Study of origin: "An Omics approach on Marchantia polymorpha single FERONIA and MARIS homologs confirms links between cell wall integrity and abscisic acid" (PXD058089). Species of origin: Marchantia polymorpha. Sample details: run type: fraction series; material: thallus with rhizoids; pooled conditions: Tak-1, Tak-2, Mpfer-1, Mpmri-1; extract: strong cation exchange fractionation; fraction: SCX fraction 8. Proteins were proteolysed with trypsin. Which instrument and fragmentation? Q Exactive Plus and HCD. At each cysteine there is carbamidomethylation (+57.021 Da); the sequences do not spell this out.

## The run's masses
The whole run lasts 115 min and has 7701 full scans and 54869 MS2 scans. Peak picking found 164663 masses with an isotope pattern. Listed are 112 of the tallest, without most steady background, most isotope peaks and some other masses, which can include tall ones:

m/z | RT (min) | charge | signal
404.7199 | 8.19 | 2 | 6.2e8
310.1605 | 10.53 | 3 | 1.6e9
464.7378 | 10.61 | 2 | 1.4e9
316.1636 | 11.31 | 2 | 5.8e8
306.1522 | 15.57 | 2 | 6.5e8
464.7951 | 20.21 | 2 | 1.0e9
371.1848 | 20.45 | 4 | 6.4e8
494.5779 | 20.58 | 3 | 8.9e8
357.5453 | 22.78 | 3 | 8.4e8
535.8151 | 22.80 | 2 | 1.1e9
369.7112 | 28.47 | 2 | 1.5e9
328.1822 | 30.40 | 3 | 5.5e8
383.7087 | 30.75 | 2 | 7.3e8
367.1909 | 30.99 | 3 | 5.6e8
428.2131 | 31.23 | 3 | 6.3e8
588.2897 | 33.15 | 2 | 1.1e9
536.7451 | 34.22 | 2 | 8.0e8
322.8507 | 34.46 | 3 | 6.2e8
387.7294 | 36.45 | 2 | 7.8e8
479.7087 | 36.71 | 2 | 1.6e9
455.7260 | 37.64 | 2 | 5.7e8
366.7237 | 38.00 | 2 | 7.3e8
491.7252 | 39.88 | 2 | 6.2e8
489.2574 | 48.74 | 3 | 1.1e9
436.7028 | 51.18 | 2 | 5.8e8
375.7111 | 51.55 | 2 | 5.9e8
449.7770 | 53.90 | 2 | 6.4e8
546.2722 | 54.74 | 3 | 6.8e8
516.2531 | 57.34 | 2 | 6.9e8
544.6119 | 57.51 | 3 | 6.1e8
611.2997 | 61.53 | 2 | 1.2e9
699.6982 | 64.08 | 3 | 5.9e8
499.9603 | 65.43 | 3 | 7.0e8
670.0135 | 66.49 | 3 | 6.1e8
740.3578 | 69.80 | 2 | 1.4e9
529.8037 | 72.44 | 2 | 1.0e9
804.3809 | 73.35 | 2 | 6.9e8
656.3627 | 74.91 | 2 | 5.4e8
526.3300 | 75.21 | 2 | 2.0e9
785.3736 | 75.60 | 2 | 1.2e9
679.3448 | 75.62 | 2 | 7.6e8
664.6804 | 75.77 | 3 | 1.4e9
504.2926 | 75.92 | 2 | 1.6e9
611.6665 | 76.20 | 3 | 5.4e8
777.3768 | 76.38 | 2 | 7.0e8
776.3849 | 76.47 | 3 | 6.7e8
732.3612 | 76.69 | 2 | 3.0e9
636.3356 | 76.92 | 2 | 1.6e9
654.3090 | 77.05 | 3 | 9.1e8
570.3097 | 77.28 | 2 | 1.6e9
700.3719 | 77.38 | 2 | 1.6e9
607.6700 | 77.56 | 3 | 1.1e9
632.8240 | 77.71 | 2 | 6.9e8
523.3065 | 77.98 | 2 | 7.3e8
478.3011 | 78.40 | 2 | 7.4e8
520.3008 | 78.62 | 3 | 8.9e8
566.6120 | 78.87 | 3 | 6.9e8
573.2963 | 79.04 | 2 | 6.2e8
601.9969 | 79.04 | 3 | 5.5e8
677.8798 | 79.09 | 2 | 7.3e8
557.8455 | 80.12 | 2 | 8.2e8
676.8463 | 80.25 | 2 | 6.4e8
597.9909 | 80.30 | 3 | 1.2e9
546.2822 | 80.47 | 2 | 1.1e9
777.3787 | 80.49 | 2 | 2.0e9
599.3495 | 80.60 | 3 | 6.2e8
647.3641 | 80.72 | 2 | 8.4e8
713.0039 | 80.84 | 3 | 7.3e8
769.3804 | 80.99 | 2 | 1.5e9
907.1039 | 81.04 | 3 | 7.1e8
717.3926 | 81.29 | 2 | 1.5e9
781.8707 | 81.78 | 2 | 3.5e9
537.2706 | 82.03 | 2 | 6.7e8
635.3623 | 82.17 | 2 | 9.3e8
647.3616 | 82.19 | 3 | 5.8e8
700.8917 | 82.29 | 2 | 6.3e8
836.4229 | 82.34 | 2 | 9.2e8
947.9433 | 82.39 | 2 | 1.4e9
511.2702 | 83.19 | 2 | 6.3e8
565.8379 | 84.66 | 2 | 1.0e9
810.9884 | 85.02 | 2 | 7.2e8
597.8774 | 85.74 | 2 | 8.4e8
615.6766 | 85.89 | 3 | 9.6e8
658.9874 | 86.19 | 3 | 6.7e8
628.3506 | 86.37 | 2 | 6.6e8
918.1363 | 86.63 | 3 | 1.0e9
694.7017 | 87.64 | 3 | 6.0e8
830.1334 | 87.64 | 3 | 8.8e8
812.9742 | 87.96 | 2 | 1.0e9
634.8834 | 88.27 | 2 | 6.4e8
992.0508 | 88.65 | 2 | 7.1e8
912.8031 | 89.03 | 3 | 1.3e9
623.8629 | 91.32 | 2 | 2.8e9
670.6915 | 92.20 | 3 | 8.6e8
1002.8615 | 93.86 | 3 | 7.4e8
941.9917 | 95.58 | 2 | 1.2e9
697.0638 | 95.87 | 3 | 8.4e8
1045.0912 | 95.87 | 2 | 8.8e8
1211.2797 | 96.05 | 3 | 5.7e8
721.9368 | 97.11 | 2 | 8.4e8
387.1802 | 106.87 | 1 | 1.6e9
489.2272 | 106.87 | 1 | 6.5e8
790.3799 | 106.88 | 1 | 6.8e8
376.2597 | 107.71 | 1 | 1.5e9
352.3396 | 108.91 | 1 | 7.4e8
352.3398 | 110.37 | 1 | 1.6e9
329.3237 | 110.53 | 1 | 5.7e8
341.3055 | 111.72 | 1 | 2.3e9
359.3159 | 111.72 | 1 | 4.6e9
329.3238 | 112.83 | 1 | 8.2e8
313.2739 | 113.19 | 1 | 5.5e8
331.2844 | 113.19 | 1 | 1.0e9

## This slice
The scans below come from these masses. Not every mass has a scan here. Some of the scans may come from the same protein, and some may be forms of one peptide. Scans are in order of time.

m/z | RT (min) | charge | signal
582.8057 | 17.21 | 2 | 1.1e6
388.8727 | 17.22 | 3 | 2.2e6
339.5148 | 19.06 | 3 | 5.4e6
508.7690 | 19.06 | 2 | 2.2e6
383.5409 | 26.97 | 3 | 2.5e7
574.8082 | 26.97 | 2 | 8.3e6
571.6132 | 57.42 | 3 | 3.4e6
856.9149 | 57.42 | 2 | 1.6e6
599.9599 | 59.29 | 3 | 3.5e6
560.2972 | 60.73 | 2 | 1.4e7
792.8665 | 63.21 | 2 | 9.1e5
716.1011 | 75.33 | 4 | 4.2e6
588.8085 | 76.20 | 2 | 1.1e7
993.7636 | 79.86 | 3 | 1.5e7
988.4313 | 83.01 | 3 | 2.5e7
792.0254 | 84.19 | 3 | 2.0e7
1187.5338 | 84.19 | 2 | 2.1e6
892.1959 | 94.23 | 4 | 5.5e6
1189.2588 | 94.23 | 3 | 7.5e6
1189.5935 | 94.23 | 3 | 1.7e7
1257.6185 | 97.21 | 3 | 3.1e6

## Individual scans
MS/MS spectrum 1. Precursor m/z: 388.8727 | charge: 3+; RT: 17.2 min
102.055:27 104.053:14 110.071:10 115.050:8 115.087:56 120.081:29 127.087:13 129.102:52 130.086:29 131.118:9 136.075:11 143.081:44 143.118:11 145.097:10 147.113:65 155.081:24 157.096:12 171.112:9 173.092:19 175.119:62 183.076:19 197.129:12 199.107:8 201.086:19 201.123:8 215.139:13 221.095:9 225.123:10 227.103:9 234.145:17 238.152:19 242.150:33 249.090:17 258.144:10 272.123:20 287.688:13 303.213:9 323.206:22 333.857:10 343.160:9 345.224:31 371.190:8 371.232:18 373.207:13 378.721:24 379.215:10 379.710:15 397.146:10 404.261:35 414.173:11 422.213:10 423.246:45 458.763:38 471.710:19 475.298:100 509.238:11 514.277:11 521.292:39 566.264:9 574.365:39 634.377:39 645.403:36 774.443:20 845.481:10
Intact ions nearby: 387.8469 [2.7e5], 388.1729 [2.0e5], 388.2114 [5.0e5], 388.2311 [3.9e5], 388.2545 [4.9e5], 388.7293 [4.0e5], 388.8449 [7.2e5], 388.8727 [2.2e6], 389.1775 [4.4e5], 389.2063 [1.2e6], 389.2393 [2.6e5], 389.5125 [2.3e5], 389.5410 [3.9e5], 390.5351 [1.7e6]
Leading candidate: M[+15.9949]TAAEAVATKR - firm, 99%
Peak assignments: 102.055 is E immonium | 104.053 is M immonium | 175.119 is y1 | 221.095 is a2 | 238.152 is y4++ | 242.150 is int. AVA | 249.090 is b2 | 272.123 is int. AAE | 287.688 is y5++ | 303.213 is y2 | 323.206 is y6++ | 343.160 is int. AAEA | 371.190 is int. AEAV | 378.721 is y7-H2O++ | 379.215 is y7-NH3++ | 404.261 is y3 | 423.246 is y8++ | 458.763 is y9++ | 475.298 is y4 | 574.365 is y5 | 645.403 is y6 | 774.443 is y7 | 845.481 is y8

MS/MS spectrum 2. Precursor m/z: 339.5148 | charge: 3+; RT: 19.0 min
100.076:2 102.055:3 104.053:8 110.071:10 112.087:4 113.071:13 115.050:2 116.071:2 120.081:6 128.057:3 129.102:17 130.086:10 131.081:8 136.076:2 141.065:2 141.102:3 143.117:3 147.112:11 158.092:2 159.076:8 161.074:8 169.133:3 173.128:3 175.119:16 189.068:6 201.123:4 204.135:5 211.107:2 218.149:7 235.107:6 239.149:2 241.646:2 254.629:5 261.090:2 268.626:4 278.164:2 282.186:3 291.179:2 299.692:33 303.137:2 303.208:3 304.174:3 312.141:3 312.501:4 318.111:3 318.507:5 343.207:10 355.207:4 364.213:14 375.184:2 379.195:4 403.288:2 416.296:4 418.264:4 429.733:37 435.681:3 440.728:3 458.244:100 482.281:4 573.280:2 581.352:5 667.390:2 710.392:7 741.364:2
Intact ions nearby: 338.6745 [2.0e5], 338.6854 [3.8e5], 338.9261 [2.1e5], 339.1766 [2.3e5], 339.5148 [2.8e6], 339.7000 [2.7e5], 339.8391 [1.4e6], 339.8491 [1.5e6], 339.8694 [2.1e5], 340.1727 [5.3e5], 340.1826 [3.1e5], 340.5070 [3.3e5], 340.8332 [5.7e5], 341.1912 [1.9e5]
Leading candidate: TGMEVRPAR - firm, 99%
Peak assignments: 102.055 is E immonium | 104.053 is M immonium | 112.087 is R-NH3 immonium | 131.081 is a2 | 141.065 is b2-H2O | 158.092 is y1-NH3 | 159.076 is b2 | 161.074 is int. GM-CO | 175.119 is y1 | 189.068 is int. GM | 241.646 is y4-NH3++ | 261.090 is int. ME | 291.179 is y5-NH3++ | 299.692 is y5++ | 318.111 is int. GME | 343.207 is y3 | 355.207 is y6-H2O++ | 364.213 is y6++ | 429.733 is y7++ | 458.244 is y8++ | 482.281 is y4-NH3 | 581.352 is y5-NH3 | 710.392 is y6-NH3

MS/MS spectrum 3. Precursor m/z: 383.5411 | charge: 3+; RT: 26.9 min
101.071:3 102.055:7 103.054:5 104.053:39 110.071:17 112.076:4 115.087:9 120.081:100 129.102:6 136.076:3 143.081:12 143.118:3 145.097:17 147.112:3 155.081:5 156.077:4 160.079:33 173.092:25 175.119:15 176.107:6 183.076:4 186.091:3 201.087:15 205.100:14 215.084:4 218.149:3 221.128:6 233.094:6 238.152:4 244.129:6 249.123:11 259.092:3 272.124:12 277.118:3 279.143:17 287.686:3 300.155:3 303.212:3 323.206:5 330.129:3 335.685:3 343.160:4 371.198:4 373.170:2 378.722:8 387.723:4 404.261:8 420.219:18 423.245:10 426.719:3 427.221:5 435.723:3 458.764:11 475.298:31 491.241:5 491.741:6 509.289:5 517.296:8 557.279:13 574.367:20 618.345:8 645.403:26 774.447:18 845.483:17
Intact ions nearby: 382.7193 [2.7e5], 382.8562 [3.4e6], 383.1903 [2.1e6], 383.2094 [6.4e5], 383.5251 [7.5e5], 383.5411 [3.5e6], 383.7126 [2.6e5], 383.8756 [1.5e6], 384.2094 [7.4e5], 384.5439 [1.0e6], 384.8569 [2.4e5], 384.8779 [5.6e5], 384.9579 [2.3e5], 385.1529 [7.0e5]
Compared with scan 1, this peptide measures about 15.99 Da lighter. Shared peaks include that scan's y5, y5++, y6, y6++, y7, y8, y8++ and y9++. Moved by the same mass: that scan's b2 to 233.094.
Leading candidate: MTAAEAVATKR - firm, 99%
Peak assignments: 102.055 is E immonium | 104.053 is M immonium | 175.119 is y1 | 205.100 is a2 | 215.084 is b2-H2O | 233.094 is b2 | 238.152 is y4++ | 244.129 is int. TAA | 272.124 is int. AAE | 287.686 is y5++ | 300.155 is int. EAV | 303.212 is y2 | 323.206 is y6++ | 343.160 is int. AAEA | 373.170 is int. TAAE | 378.722 is y7-H2O++ | 387.723 is y7++ | 404.261 is y3 | 423.245 is y8++ | 458.764 is y9++ | 475.298 is y4 | 509.289 is y10++ | 574.367 is y5 | 645.403 is y6 | 774.447 is y7 | 845.483 is y8

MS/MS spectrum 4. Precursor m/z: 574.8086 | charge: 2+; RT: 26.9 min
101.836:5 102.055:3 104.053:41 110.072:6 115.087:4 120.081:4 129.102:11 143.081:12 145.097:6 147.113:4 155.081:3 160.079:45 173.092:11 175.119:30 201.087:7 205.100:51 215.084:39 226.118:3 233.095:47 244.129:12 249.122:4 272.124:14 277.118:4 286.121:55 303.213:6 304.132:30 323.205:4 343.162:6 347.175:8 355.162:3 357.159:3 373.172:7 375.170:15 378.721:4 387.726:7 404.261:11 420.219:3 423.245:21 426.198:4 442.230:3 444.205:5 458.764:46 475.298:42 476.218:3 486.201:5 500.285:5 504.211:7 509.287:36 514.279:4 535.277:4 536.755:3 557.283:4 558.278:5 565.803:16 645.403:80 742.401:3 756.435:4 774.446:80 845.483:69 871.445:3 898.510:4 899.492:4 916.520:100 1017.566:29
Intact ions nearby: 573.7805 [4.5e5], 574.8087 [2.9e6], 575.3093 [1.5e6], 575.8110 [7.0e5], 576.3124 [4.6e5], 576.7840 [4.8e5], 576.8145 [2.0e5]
Same neutral mass as scan 3, at another charge and at about the same time. The peaks in common include scan 3's y6, y6++, y7, y7++, y8, y8++, y9++ and y10++.
Leading candidate: MTAAEAVATKR - firm, 99%
Peak assignments: 102.055 is E immonium | 104.053 is M immonium | 115.087 is int. AA-CO | 143.081 is int. AA | 145.097 is int. TA-CO | 155.081 is int. TA-H2O | 173.092 is int. TA | 175.119 is y1 | 201.087 is int. AE | 205.100 is a2 | 215.084 is b2-H2O | 226.118 is int. TAA-H2O | 233.095 is b2 | 244.129 is int. TAA | 272.124 is int. AAE | 286.121 is b3-H2O | 303.213 is y2 | 304.132 is b3 | 323.205 is y6++ | 343.162 is int. AAEA | 347.175 is a4 | 357.159 is b4-H2O | 373.172 is int. TAAE | 375.170 is b4 | 378.721 is y7-H2O++ | 387.726 is y7++ | 404.261 is y3 | 423.245 is y8++ | 458.764 is y9++ | 475.298 is y4 | 476.218 is a5 | 486.201 is b5-H2O | 500.285 is y10-H2O++ | 504.211 is b5 | 509.287 is y10++ | 565.803 is parent-H2O++ | 645.403 is y6 | 756.435 is y7-H2O | 774.446 is y7 | 845.483 is y8 | 898.510 is y9-H2O | 899.492 is y9-NH3 | 916.520 is y9 | 1017.566 is y10

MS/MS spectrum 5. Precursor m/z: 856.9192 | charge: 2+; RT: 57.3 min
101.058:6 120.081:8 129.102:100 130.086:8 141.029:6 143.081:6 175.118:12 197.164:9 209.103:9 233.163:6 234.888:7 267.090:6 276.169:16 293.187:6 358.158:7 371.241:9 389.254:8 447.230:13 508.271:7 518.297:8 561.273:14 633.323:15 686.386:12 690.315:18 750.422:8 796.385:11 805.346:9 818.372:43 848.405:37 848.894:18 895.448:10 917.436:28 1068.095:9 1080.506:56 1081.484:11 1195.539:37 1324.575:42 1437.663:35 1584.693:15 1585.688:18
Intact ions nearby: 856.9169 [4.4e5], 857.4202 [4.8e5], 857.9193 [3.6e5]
Leading candidate: KFLEDYVQENSGQR - firm, 99%
Peak assignments: 120.081 is F immonium | 175.118 is y1 | 276.169 is b2 | 358.158 is int. LED | 371.241 is b3-H2O | 389.254 is b3 | 447.230 is y4 | 518.297 is b4 | 561.273 is y5 | 633.323 is b5 | 690.315 is y6 | 796.385 is b6 | 818.372 is y7 | 848.405 is parent-NH3++ | 895.448 is b7 | 917.436 is y8 | 1080.506 is y9 | 1195.539 is y10 | 1324.575 is y11 | 1437.663 is y12

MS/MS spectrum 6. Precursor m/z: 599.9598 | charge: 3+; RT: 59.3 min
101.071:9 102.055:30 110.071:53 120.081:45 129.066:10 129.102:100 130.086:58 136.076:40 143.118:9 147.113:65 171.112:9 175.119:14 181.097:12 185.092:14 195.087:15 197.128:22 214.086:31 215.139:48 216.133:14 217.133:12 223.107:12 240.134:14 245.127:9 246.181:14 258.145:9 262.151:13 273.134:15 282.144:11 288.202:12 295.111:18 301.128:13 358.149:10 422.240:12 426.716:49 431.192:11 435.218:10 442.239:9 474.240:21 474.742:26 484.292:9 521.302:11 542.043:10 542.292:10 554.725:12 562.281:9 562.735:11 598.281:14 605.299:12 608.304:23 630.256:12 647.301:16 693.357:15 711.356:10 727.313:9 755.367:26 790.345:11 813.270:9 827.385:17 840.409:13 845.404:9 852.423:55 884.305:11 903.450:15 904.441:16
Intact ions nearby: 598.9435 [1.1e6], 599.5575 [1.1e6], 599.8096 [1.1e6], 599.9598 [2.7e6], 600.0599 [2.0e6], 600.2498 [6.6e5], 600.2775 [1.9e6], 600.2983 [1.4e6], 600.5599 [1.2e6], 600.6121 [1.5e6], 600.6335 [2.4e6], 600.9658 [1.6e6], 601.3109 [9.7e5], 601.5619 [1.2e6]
Leading candidate: SKTNSEPTTPFADFQK - firm, 99%
Peak assignments: 101.071 is Q immonium | 102.055 is E immonium | 120.081 is F immonium | 129.102 is y1-H2O | 130.086 is y1-NH3 | 147.113 is y1 | 216.133 is b2 | 258.145 is y2-NH3 | 422.240 is y3 | 426.716 is y7++ | 431.192 is int. PFAD | 608.304 is y5 | 647.301 is b6 | 755.367 is y6 | 827.385 is b8-H2O | 845.404 is b8 | 852.423 is y7

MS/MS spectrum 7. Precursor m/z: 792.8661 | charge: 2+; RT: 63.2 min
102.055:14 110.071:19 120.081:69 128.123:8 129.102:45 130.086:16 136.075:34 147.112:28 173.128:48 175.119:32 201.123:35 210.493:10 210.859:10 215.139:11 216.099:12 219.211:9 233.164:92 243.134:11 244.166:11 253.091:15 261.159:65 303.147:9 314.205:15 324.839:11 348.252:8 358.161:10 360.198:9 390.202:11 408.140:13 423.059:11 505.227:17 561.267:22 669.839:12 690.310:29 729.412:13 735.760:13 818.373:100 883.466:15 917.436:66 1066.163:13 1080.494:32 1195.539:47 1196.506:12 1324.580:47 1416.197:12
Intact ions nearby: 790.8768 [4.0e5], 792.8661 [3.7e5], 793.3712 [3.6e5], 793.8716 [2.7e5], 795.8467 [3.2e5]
Relative to scan 5, the neutral mass is about 128.11 Da lighter. Recurring here: that scan's y1, y5, y6, y7, y8, y9, y10 and y11. Moved by the same mass: that scan's b5 to 505.227 (b4 here).
Leading candidate: FLEDYVQENSGQR - firm, 99%
Peak assignments: 102.055 is E immonium | 120.081 is F immonium | 136.075 is Y immonium | 175.119 is y1 | 215.139 is int. LE-CO | 233.164 is a2 | 243.134 is int. LE | 261.159 is b2 | 358.161 is int. LED | 360.198 is y3 | 390.202 is b3 | 408.140 is int. EDY | 505.227 is b4 | 561.267 is y5 | 690.310 is y6 | 818.373 is y7 | 917.436 is y8 | 1080.494 is y9 | 1195.539 is y10 | 1324.580 is y11

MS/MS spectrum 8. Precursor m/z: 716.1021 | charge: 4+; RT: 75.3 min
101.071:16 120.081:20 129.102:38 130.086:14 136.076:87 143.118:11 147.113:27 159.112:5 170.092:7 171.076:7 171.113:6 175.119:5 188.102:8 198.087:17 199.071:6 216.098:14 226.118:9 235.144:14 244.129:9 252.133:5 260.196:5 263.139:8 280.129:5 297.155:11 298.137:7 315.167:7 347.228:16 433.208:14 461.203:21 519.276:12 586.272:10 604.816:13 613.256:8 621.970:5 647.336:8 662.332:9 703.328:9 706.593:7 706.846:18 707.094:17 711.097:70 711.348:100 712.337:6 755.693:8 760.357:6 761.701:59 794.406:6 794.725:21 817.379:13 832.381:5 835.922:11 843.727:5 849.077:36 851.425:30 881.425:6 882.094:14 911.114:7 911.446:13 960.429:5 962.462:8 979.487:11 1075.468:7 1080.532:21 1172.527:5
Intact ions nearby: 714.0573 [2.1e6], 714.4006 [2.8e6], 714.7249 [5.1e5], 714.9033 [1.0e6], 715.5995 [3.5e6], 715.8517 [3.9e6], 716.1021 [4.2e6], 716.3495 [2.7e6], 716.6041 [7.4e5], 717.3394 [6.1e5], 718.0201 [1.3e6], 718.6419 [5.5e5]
Leading candidate: QSVYVPRDEDFSIDKTQGFQGDSLK at M+2 - firm, 99%
Peak assignments: 101.071 is a1 | 120.081 is F immonium | 129.102 is y1-H2O | 130.086 is y1-NH3 | 136.076 is Y immonium | 147.113 is y1 | 188.102 is a2 | 198.087 is b2-H2O | 199.071 is b2-NH3 | 216.098 is b2 | 235.144 is int. VY-CO | 244.129 is int. DK | 260.196 is y2 | 263.139 is int. VY | 297.155 is b3-H2O | 298.137 is b3-NH3 | 315.167 is b3 | 347.228 is y3 | 461.203 is b4-NH3 | 519.276 is y5 | 586.272 is b10-H2O++ | 604.816 is y11++ | 613.256 is int. PRDED | 647.336 is y6 | 662.332 is y12++ | 703.328 is b12-H2O++ | 711.097 is parent-H2O++++ | 711.348 is parent-NH3++++ | 760.357 is b13-NH3++ | 761.701 is y20+++ | 794.406 is y7 | 794.725 is y21+++ | 817.379 is b14-H2O++ | 835.922 is y15++ | 849.077 is y22+++ | 851.425 is y8 | 881.425 is b15-H2O++ | 882.094 is y23+++ | 911.114 is y24+++ | 911.446 is y24+++ isotope | 962.462 is y9-NH3 | 979.487 is y9 | 1080.532 is y10 | 1172.527 is b10-NH3

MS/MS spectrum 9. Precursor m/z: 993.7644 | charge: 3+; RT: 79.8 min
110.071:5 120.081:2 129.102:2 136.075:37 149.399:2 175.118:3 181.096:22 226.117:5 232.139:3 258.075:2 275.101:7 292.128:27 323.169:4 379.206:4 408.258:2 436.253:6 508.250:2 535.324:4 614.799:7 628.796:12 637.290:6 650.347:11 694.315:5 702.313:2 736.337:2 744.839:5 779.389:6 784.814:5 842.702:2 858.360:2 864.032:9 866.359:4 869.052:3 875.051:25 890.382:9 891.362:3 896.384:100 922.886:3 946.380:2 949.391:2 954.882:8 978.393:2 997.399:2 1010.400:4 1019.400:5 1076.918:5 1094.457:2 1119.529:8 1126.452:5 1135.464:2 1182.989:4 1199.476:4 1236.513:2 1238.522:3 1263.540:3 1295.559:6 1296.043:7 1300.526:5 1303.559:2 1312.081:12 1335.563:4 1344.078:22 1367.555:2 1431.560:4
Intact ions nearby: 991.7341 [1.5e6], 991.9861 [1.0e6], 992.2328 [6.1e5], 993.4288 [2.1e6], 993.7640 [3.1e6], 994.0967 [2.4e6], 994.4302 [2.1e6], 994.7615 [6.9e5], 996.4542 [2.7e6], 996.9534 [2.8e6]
Leading candidate: YQPPQIVDEPQDHMTW[+15.9949]MNDEEFGR at M+1 - fair, 70%; alternatively YQPPQIVDEPQDHMTWM[+15.9949]NDEEFGR at M+1 - speculative, 25%
The peaks do not settle the modification site.
Peak assignments, taking the likeliest candidate: 110.071 is H immonium | 120.081 is F immonium | 136.075 is Y immonium | 175.118 is y1 | 232.139 is y2 | 275.101 is b2-NH3 | 292.128 is b2 | 323.169 is int. QPP | 379.206 is y3 | 436.253 is int. PPQI | 508.250 is y4 | 535.324 is int. PPQIV | 637.290 is y5 | 650.347 is int. PPQIVD | 784.814 is y12++ | 864.032 is y21+++ | 866.359 is y7 | 896.384 is y22+++ | 954.882 is y15++ | 997.399 is y8 | 1010.400 is y16-H2O++ | 1019.400 is y16++ | 1076.918 is y17++ | 1126.452 is y18++ | 1182.989 is y19++ | 1199.476 is y9 | 1295.559 is y21++ | 1300.526 is y10 | 1335.563 is y22-NH3++ | 1344.078 is y22++ | 1431.560 is y11

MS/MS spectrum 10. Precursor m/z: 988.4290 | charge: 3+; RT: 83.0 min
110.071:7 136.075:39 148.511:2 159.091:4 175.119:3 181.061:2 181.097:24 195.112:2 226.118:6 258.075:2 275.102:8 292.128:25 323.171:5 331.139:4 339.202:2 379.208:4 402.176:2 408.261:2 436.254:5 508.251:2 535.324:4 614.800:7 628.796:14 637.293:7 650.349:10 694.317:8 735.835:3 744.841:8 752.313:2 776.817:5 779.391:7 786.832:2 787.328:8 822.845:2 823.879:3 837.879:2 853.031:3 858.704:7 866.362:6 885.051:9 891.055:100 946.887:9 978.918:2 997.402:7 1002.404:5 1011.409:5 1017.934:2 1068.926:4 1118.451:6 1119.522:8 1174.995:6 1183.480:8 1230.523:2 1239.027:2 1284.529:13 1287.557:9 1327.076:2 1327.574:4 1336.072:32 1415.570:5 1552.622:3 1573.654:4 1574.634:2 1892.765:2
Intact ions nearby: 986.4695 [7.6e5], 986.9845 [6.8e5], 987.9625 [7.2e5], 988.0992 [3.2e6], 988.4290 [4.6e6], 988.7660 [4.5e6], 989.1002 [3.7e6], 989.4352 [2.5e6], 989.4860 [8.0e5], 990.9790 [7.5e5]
Leading candidate: YQPPQIVDEPQDHMTWMNDEEFGR at M+1 - firm, 99%
Peak assignments: 110.071 is H immonium | 136.075 is Y immonium | 159.091 is W immonium | 175.119 is y1 | 195.112 is int. PP | 226.118 is int. QP | 275.102 is b2-NH3 | 292.128 is b2 | 323.171 is int. QPP | 339.202 is int. PQI | 379.208 is y3 | 436.254 is int. PPQI | 508.251 is y4 | 535.324 is int. PPQIV | 637.293 is y5 | 650.349 is int. PPQIVD | 752.313 is y6 | 776.817 is y12++ | 858.704 is y21+++ | 866.362 is y7 | 891.055 is y22+++ | 946.887 is y15++ | 997.402 is y8 | 1002.404 is y16-H2O++ | 1011.409 is y16++ | 1068.926 is y17++ | 1118.451 is y18++ | 1174.995 is y19++ | 1183.480 is y9 | 1230.523 is y20-NH3++ | 1239.027 is y20++ | 1284.529 is y10 | 1287.557 is y21++ | 1327.076 is y22-H2O++ | 1327.574 is y22-NH3++ | 1336.072 is y22++ | 1415.570 is y11 | 1552.622 is y12 | 1892.765 is y15

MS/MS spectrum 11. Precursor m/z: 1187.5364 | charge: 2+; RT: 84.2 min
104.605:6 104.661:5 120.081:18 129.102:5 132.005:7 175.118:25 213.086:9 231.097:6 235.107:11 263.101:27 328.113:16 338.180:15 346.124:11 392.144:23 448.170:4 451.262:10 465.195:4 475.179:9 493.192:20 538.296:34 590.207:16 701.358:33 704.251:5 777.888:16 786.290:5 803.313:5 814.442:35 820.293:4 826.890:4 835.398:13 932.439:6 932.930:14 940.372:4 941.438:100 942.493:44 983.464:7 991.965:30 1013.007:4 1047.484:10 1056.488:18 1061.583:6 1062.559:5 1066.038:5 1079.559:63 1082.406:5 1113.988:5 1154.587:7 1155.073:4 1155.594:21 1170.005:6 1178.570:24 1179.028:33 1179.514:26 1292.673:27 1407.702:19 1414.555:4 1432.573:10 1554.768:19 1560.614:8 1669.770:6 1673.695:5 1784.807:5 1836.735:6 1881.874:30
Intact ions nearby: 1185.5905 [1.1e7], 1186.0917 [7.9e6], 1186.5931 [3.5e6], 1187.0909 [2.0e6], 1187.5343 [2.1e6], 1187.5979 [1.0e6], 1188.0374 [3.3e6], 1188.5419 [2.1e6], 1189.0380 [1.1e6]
Leading candidate: FDETPDDFDNVHQLYSLYR - firm, 99%
Peak assignments: 120.081 is F immonium | 175.118 is y1 | 213.086 is int. PD | 231.097 is int. ET | 235.107 is a2 | 263.101 is b2 | 328.113 is int. PDD | 338.180 is y2 | 346.124 is int. DET | 392.144 is b3 | 451.262 is y3 | 465.195 is a4 | 475.179 is b4-H2O | 493.192 is b4 | 538.296 is y4 | 590.207 is int. PDDFD | 701.358 is y5 | 704.251 is int. PDDFDN | 777.888 is y12++ | 814.442 is y6 | 820.293 is b7 | 826.890 is y13-NH3++ | 835.398 is y13++ | 932.439 is y15-H2O++ | 932.930 is y15-NH3++ | 941.438 is y15++ | 942.493 is y7 | 983.464 is y16-NH3++ | 991.965 is y16++ | 1047.484 is y17-H2O++ | 1056.488 is y17++ | 1079.559 is y8 | 1082.406 is b9 | 1113.988 is y18++ | 1179.028 is parent-NH3++ | 1292.673 is y10 | 1407.702 is y11 | 1414.555 is b12-H2O | 1432.573 is b12 | 1554.768 is y12 | 1560.614 is b13 | 1669.770 is y13 | 1673.695 is b14 | 1784.807 is y14 | 1836.735 is b15 | 1881.874 is y15

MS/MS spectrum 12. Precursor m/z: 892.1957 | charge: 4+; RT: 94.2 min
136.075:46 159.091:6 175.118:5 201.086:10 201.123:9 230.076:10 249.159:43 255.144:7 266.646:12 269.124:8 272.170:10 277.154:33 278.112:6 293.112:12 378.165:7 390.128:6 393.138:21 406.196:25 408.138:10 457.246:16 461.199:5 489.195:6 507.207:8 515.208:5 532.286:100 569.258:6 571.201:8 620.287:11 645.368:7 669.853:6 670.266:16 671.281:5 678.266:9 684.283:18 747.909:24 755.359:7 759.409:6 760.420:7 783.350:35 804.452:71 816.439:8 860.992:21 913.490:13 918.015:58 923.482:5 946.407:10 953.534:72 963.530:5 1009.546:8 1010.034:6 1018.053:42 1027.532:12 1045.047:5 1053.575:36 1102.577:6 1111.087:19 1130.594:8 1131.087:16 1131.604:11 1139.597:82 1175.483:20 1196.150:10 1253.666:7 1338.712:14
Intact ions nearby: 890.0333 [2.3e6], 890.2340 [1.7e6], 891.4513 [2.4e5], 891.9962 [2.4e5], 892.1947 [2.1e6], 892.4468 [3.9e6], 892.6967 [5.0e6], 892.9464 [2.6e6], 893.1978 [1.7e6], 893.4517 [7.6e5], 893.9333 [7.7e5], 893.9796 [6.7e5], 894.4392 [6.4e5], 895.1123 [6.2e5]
Leading candidate: IYEYDVYNDLGDAEANILRPTLGGPGNIPYPR - firm, 99%
Peak assignments: 136.075 is Y immonium | 175.118 is y1 | 201.086 is int. AE | 230.076 is int. ND | 249.159 is a2 | 255.144 is y2-NH3 | 266.646 is y4++ | 269.124 is int. PGN | 272.170 is y2 | 277.154 is b2 | 278.112 is int. YN | 293.112 is int. YE | 378.165 is int. YDV | 390.128 is int. EYD-H2O | 393.138 is int. YND | 406.196 is b3 | 408.138 is int. EYD | 457.246 is y8++ | 507.207 is int. EYDV | 532.286 is y4 | 569.258 is b4 | 571.201 is int. YEYD | 645.368 is y5 | 669.853 is y13++ | 684.283 is b5 | 747.909 is y14++ | 755.359 is a6 | 759.409 is y6 | 783.350 is b6 | 804.452 is y15++ | 816.439 is y7 | 860.992 is y16++ | 913.490 is y8 | 918.015 is y17++ | 946.407 is b7 | 953.534 is y18++ | 1009.546 is y19-NH3++ | 1018.053 is y19++ | 1027.532 is y10 | 1053.575 is y20++ | 1102.577 is y21-NH3++ | 1111.087 is y21++ | 1130.594 is y22-H2O++ | 1131.087 is y22-NH3++ | 1139.597 is y22++ | 1175.483 is b9 | 1196.150 is y23++ | 1338.712 is y13

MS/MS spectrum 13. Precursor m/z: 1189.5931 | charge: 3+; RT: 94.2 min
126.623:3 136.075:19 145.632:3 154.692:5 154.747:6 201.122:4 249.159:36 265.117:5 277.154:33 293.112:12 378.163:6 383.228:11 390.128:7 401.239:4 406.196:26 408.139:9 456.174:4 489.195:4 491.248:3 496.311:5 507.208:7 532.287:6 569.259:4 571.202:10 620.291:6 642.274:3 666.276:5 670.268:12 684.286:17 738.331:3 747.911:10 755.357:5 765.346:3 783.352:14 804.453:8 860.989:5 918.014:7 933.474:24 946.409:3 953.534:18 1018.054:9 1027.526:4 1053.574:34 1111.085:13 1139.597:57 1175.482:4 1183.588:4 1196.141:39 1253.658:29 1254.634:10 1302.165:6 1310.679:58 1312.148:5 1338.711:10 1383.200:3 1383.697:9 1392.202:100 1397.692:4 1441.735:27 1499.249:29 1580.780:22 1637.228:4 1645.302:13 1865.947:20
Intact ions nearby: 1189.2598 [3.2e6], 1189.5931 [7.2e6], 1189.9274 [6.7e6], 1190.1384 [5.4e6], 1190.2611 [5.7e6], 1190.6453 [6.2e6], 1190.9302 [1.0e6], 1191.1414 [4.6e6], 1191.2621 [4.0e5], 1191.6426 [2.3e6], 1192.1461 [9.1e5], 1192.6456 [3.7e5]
Leading candidate: IYEYDVYNDLGDAEANILRPTLGGPGNIPYPR at M+1 - firm, 99%
Peak assignments: 136.075 is Y immonium | 249.159 is a2 | 265.117 is int. YE-CO | 277.154 is b2 | 293.112 is int. YE | 378.163 is int. YDV | 390.128 is int. EYD-H2O | 406.196 is b3 | 408.139 is int. EYD | 456.174 is int. YEY | 507.208 is int. EYDV | 532.287 is y4 | 569.259 is b4 | 571.202 is int. YEYD | 666.276 is b5-H2O | 684.286 is b5 | 747.911 is y14++ | 755.357 is a6 | 765.346 is b6-H2O | 783.352 is b6 | 804.453 is y15++ | 860.989 is y16++ | 918.014 is y17++ | 946.409 is b7 | 953.534 is y18++ | 1018.054 is y19++ | 1027.526 is y10 | 1053.574 is y20++ | 1111.085 is y21++ | 1139.597 is y22++ | 1175.482 is b9 | 1183.588 is parent-NH3+++ | 1196.141 is y23++ | 1253.658 is y24++ | 1302.165 is y25-NH3++ | 1310.679 is y25++ | 1338.711 is y13 | 1383.200 is y26-H2O++ | 1383.697 is y26-NH3++ | 1392.202 is y26++ | 1441.735 is y27++ | 1499.249 is y28++ | 1580.780 is y29++ | 1645.302 is y30++

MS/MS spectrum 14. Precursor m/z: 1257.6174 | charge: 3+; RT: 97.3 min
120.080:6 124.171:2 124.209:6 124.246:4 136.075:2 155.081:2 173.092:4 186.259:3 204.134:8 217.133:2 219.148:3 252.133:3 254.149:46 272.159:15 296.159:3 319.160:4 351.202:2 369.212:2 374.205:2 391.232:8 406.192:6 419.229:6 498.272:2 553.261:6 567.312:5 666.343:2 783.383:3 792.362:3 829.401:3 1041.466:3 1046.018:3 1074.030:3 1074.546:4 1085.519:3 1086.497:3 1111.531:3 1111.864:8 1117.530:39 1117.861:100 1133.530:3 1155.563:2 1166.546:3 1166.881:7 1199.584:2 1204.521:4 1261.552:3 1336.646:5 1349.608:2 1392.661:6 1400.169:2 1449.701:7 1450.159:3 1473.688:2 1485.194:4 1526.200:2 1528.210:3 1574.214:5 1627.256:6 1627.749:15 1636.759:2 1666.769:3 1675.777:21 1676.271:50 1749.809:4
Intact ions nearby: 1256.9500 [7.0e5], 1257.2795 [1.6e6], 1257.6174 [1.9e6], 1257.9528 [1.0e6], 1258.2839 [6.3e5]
Leading candidate: ATVFPPTSALSEEEYGPATALTAQHIEQYLFSN[+0.9840]GK at M+2 - good, 90%
Peak assignments: 120.080 is F immonium | 136.075 is Y immonium | 155.081 is b2-H2O | 173.092 is b2 | 204.134 is y2 | 254.149 is b3-H2O | 272.159 is b3 | 296.159 is int. PPT | 319.160 is y3 | 391.232 is a4 | 406.192 is y4 | 419.229 is b4 | 498.272 is b5-H2O | 553.261 is y5 | 567.312 is int. PPTSAL | 666.343 is y6 | 829.401 is y7 | 1074.030 is y20++ | 1086.497 is y9 | 1155.563 is y21++ | 1199.584 is y10 | 1336.646 is y11 | 1392.661 is y25++ | 1528.210 is y28++ | 1627.256 is y30++ | 1627.749 is y30++ isotope | 1666.769 is y31-H2O++ | 1675.777 is y31++ | 1676.271 is y31++ isotope

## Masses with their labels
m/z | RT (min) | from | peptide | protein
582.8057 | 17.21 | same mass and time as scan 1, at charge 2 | M[+15.9949]TAAEAVATKR | Lipoxygenase (A0A176W5K5)
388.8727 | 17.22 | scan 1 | M[+15.9949]TAAEAVATKR | Lipoxygenase (A0A176W5K5)
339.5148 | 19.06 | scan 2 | TGMEVRPAR | Lipoxygenase (A0A176W5K5)
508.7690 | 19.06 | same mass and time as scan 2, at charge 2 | TGMEVRPAR | Lipoxygenase (A0A176W5K5)
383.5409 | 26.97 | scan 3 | MTAAEAVATKR | Lipoxygenase (A0A176W5K5)
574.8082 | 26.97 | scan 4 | MTAAEAVATKR | Lipoxygenase (A0A176W5K5)
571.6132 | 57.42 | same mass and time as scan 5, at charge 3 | KFLEDYVQENSGQR | Lipoxygenase (A0A176W5K5)
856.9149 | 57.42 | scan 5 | KFLEDYVQENSGQR | Lipoxygenase (A0A176W5K5)
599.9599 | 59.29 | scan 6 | SKTNSEPTTPFADFQK | Lipoxygenase (A0A176W5K5)
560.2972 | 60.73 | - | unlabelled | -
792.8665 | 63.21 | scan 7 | FLEDYVQENSGQR | Lipoxygenase (A0A176W5K5)
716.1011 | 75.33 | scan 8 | QSVYVPRDEDFSIDKTQGFQGDSLK at M+2 | Lipoxygenase (A0A176W5K5)
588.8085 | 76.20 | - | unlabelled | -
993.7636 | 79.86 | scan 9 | YQPPQIVDEPQDHMTW[+15.9949]MNDEEFGR at M+1 (site uncertain) | Lipoxygenase (A0A176W5K5)
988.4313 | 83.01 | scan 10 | YQPPQIVDEPQDHMTWMNDEEFGR at M+1 | Lipoxygenase (A0A176W5K5)
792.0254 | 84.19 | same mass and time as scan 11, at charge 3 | FDETPDDFDNVHQLYSLYR | Lipoxygenase (A0A176W5K5)
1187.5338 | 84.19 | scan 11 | FDETPDDFDNVHQLYSLYR | Lipoxygenase (A0A176W5K5)
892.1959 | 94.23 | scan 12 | IYEYDVYNDLGDAEANILRPTLGGPGNIPYPR | Lipoxygenase (A0A176W5K5)
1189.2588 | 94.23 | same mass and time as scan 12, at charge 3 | IYEYDVYNDLGDAEANILRPTLGGPGNIPYPR | Lipoxygenase (A0A176W5K5)
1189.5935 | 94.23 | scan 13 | IYEYDVYNDLGDAEANILRPTLGGPGNIPYPR at M+1 | Lipoxygenase (A0A176W5K5)
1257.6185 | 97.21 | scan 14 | ATVFPPTSALSEEEYGPATALTAQHIEQYLFSN[+0.9840]GK at M+2 | Lipoxygenase (A0A176W5K5)

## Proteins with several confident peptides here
- Scans 1, 2, 3, 4, 5, 6, 7, 8, 9, 10, 11, 12, 13 and 14: 10 peptides of Lipoxygenase (AXG93_2507s1220, A0A176W5K5). These scans cover residues 115-130, 289-320, 332-340, 348-372, 386-404, 428-441, 449-472, 486-520 and 522-532 of its 985 residues.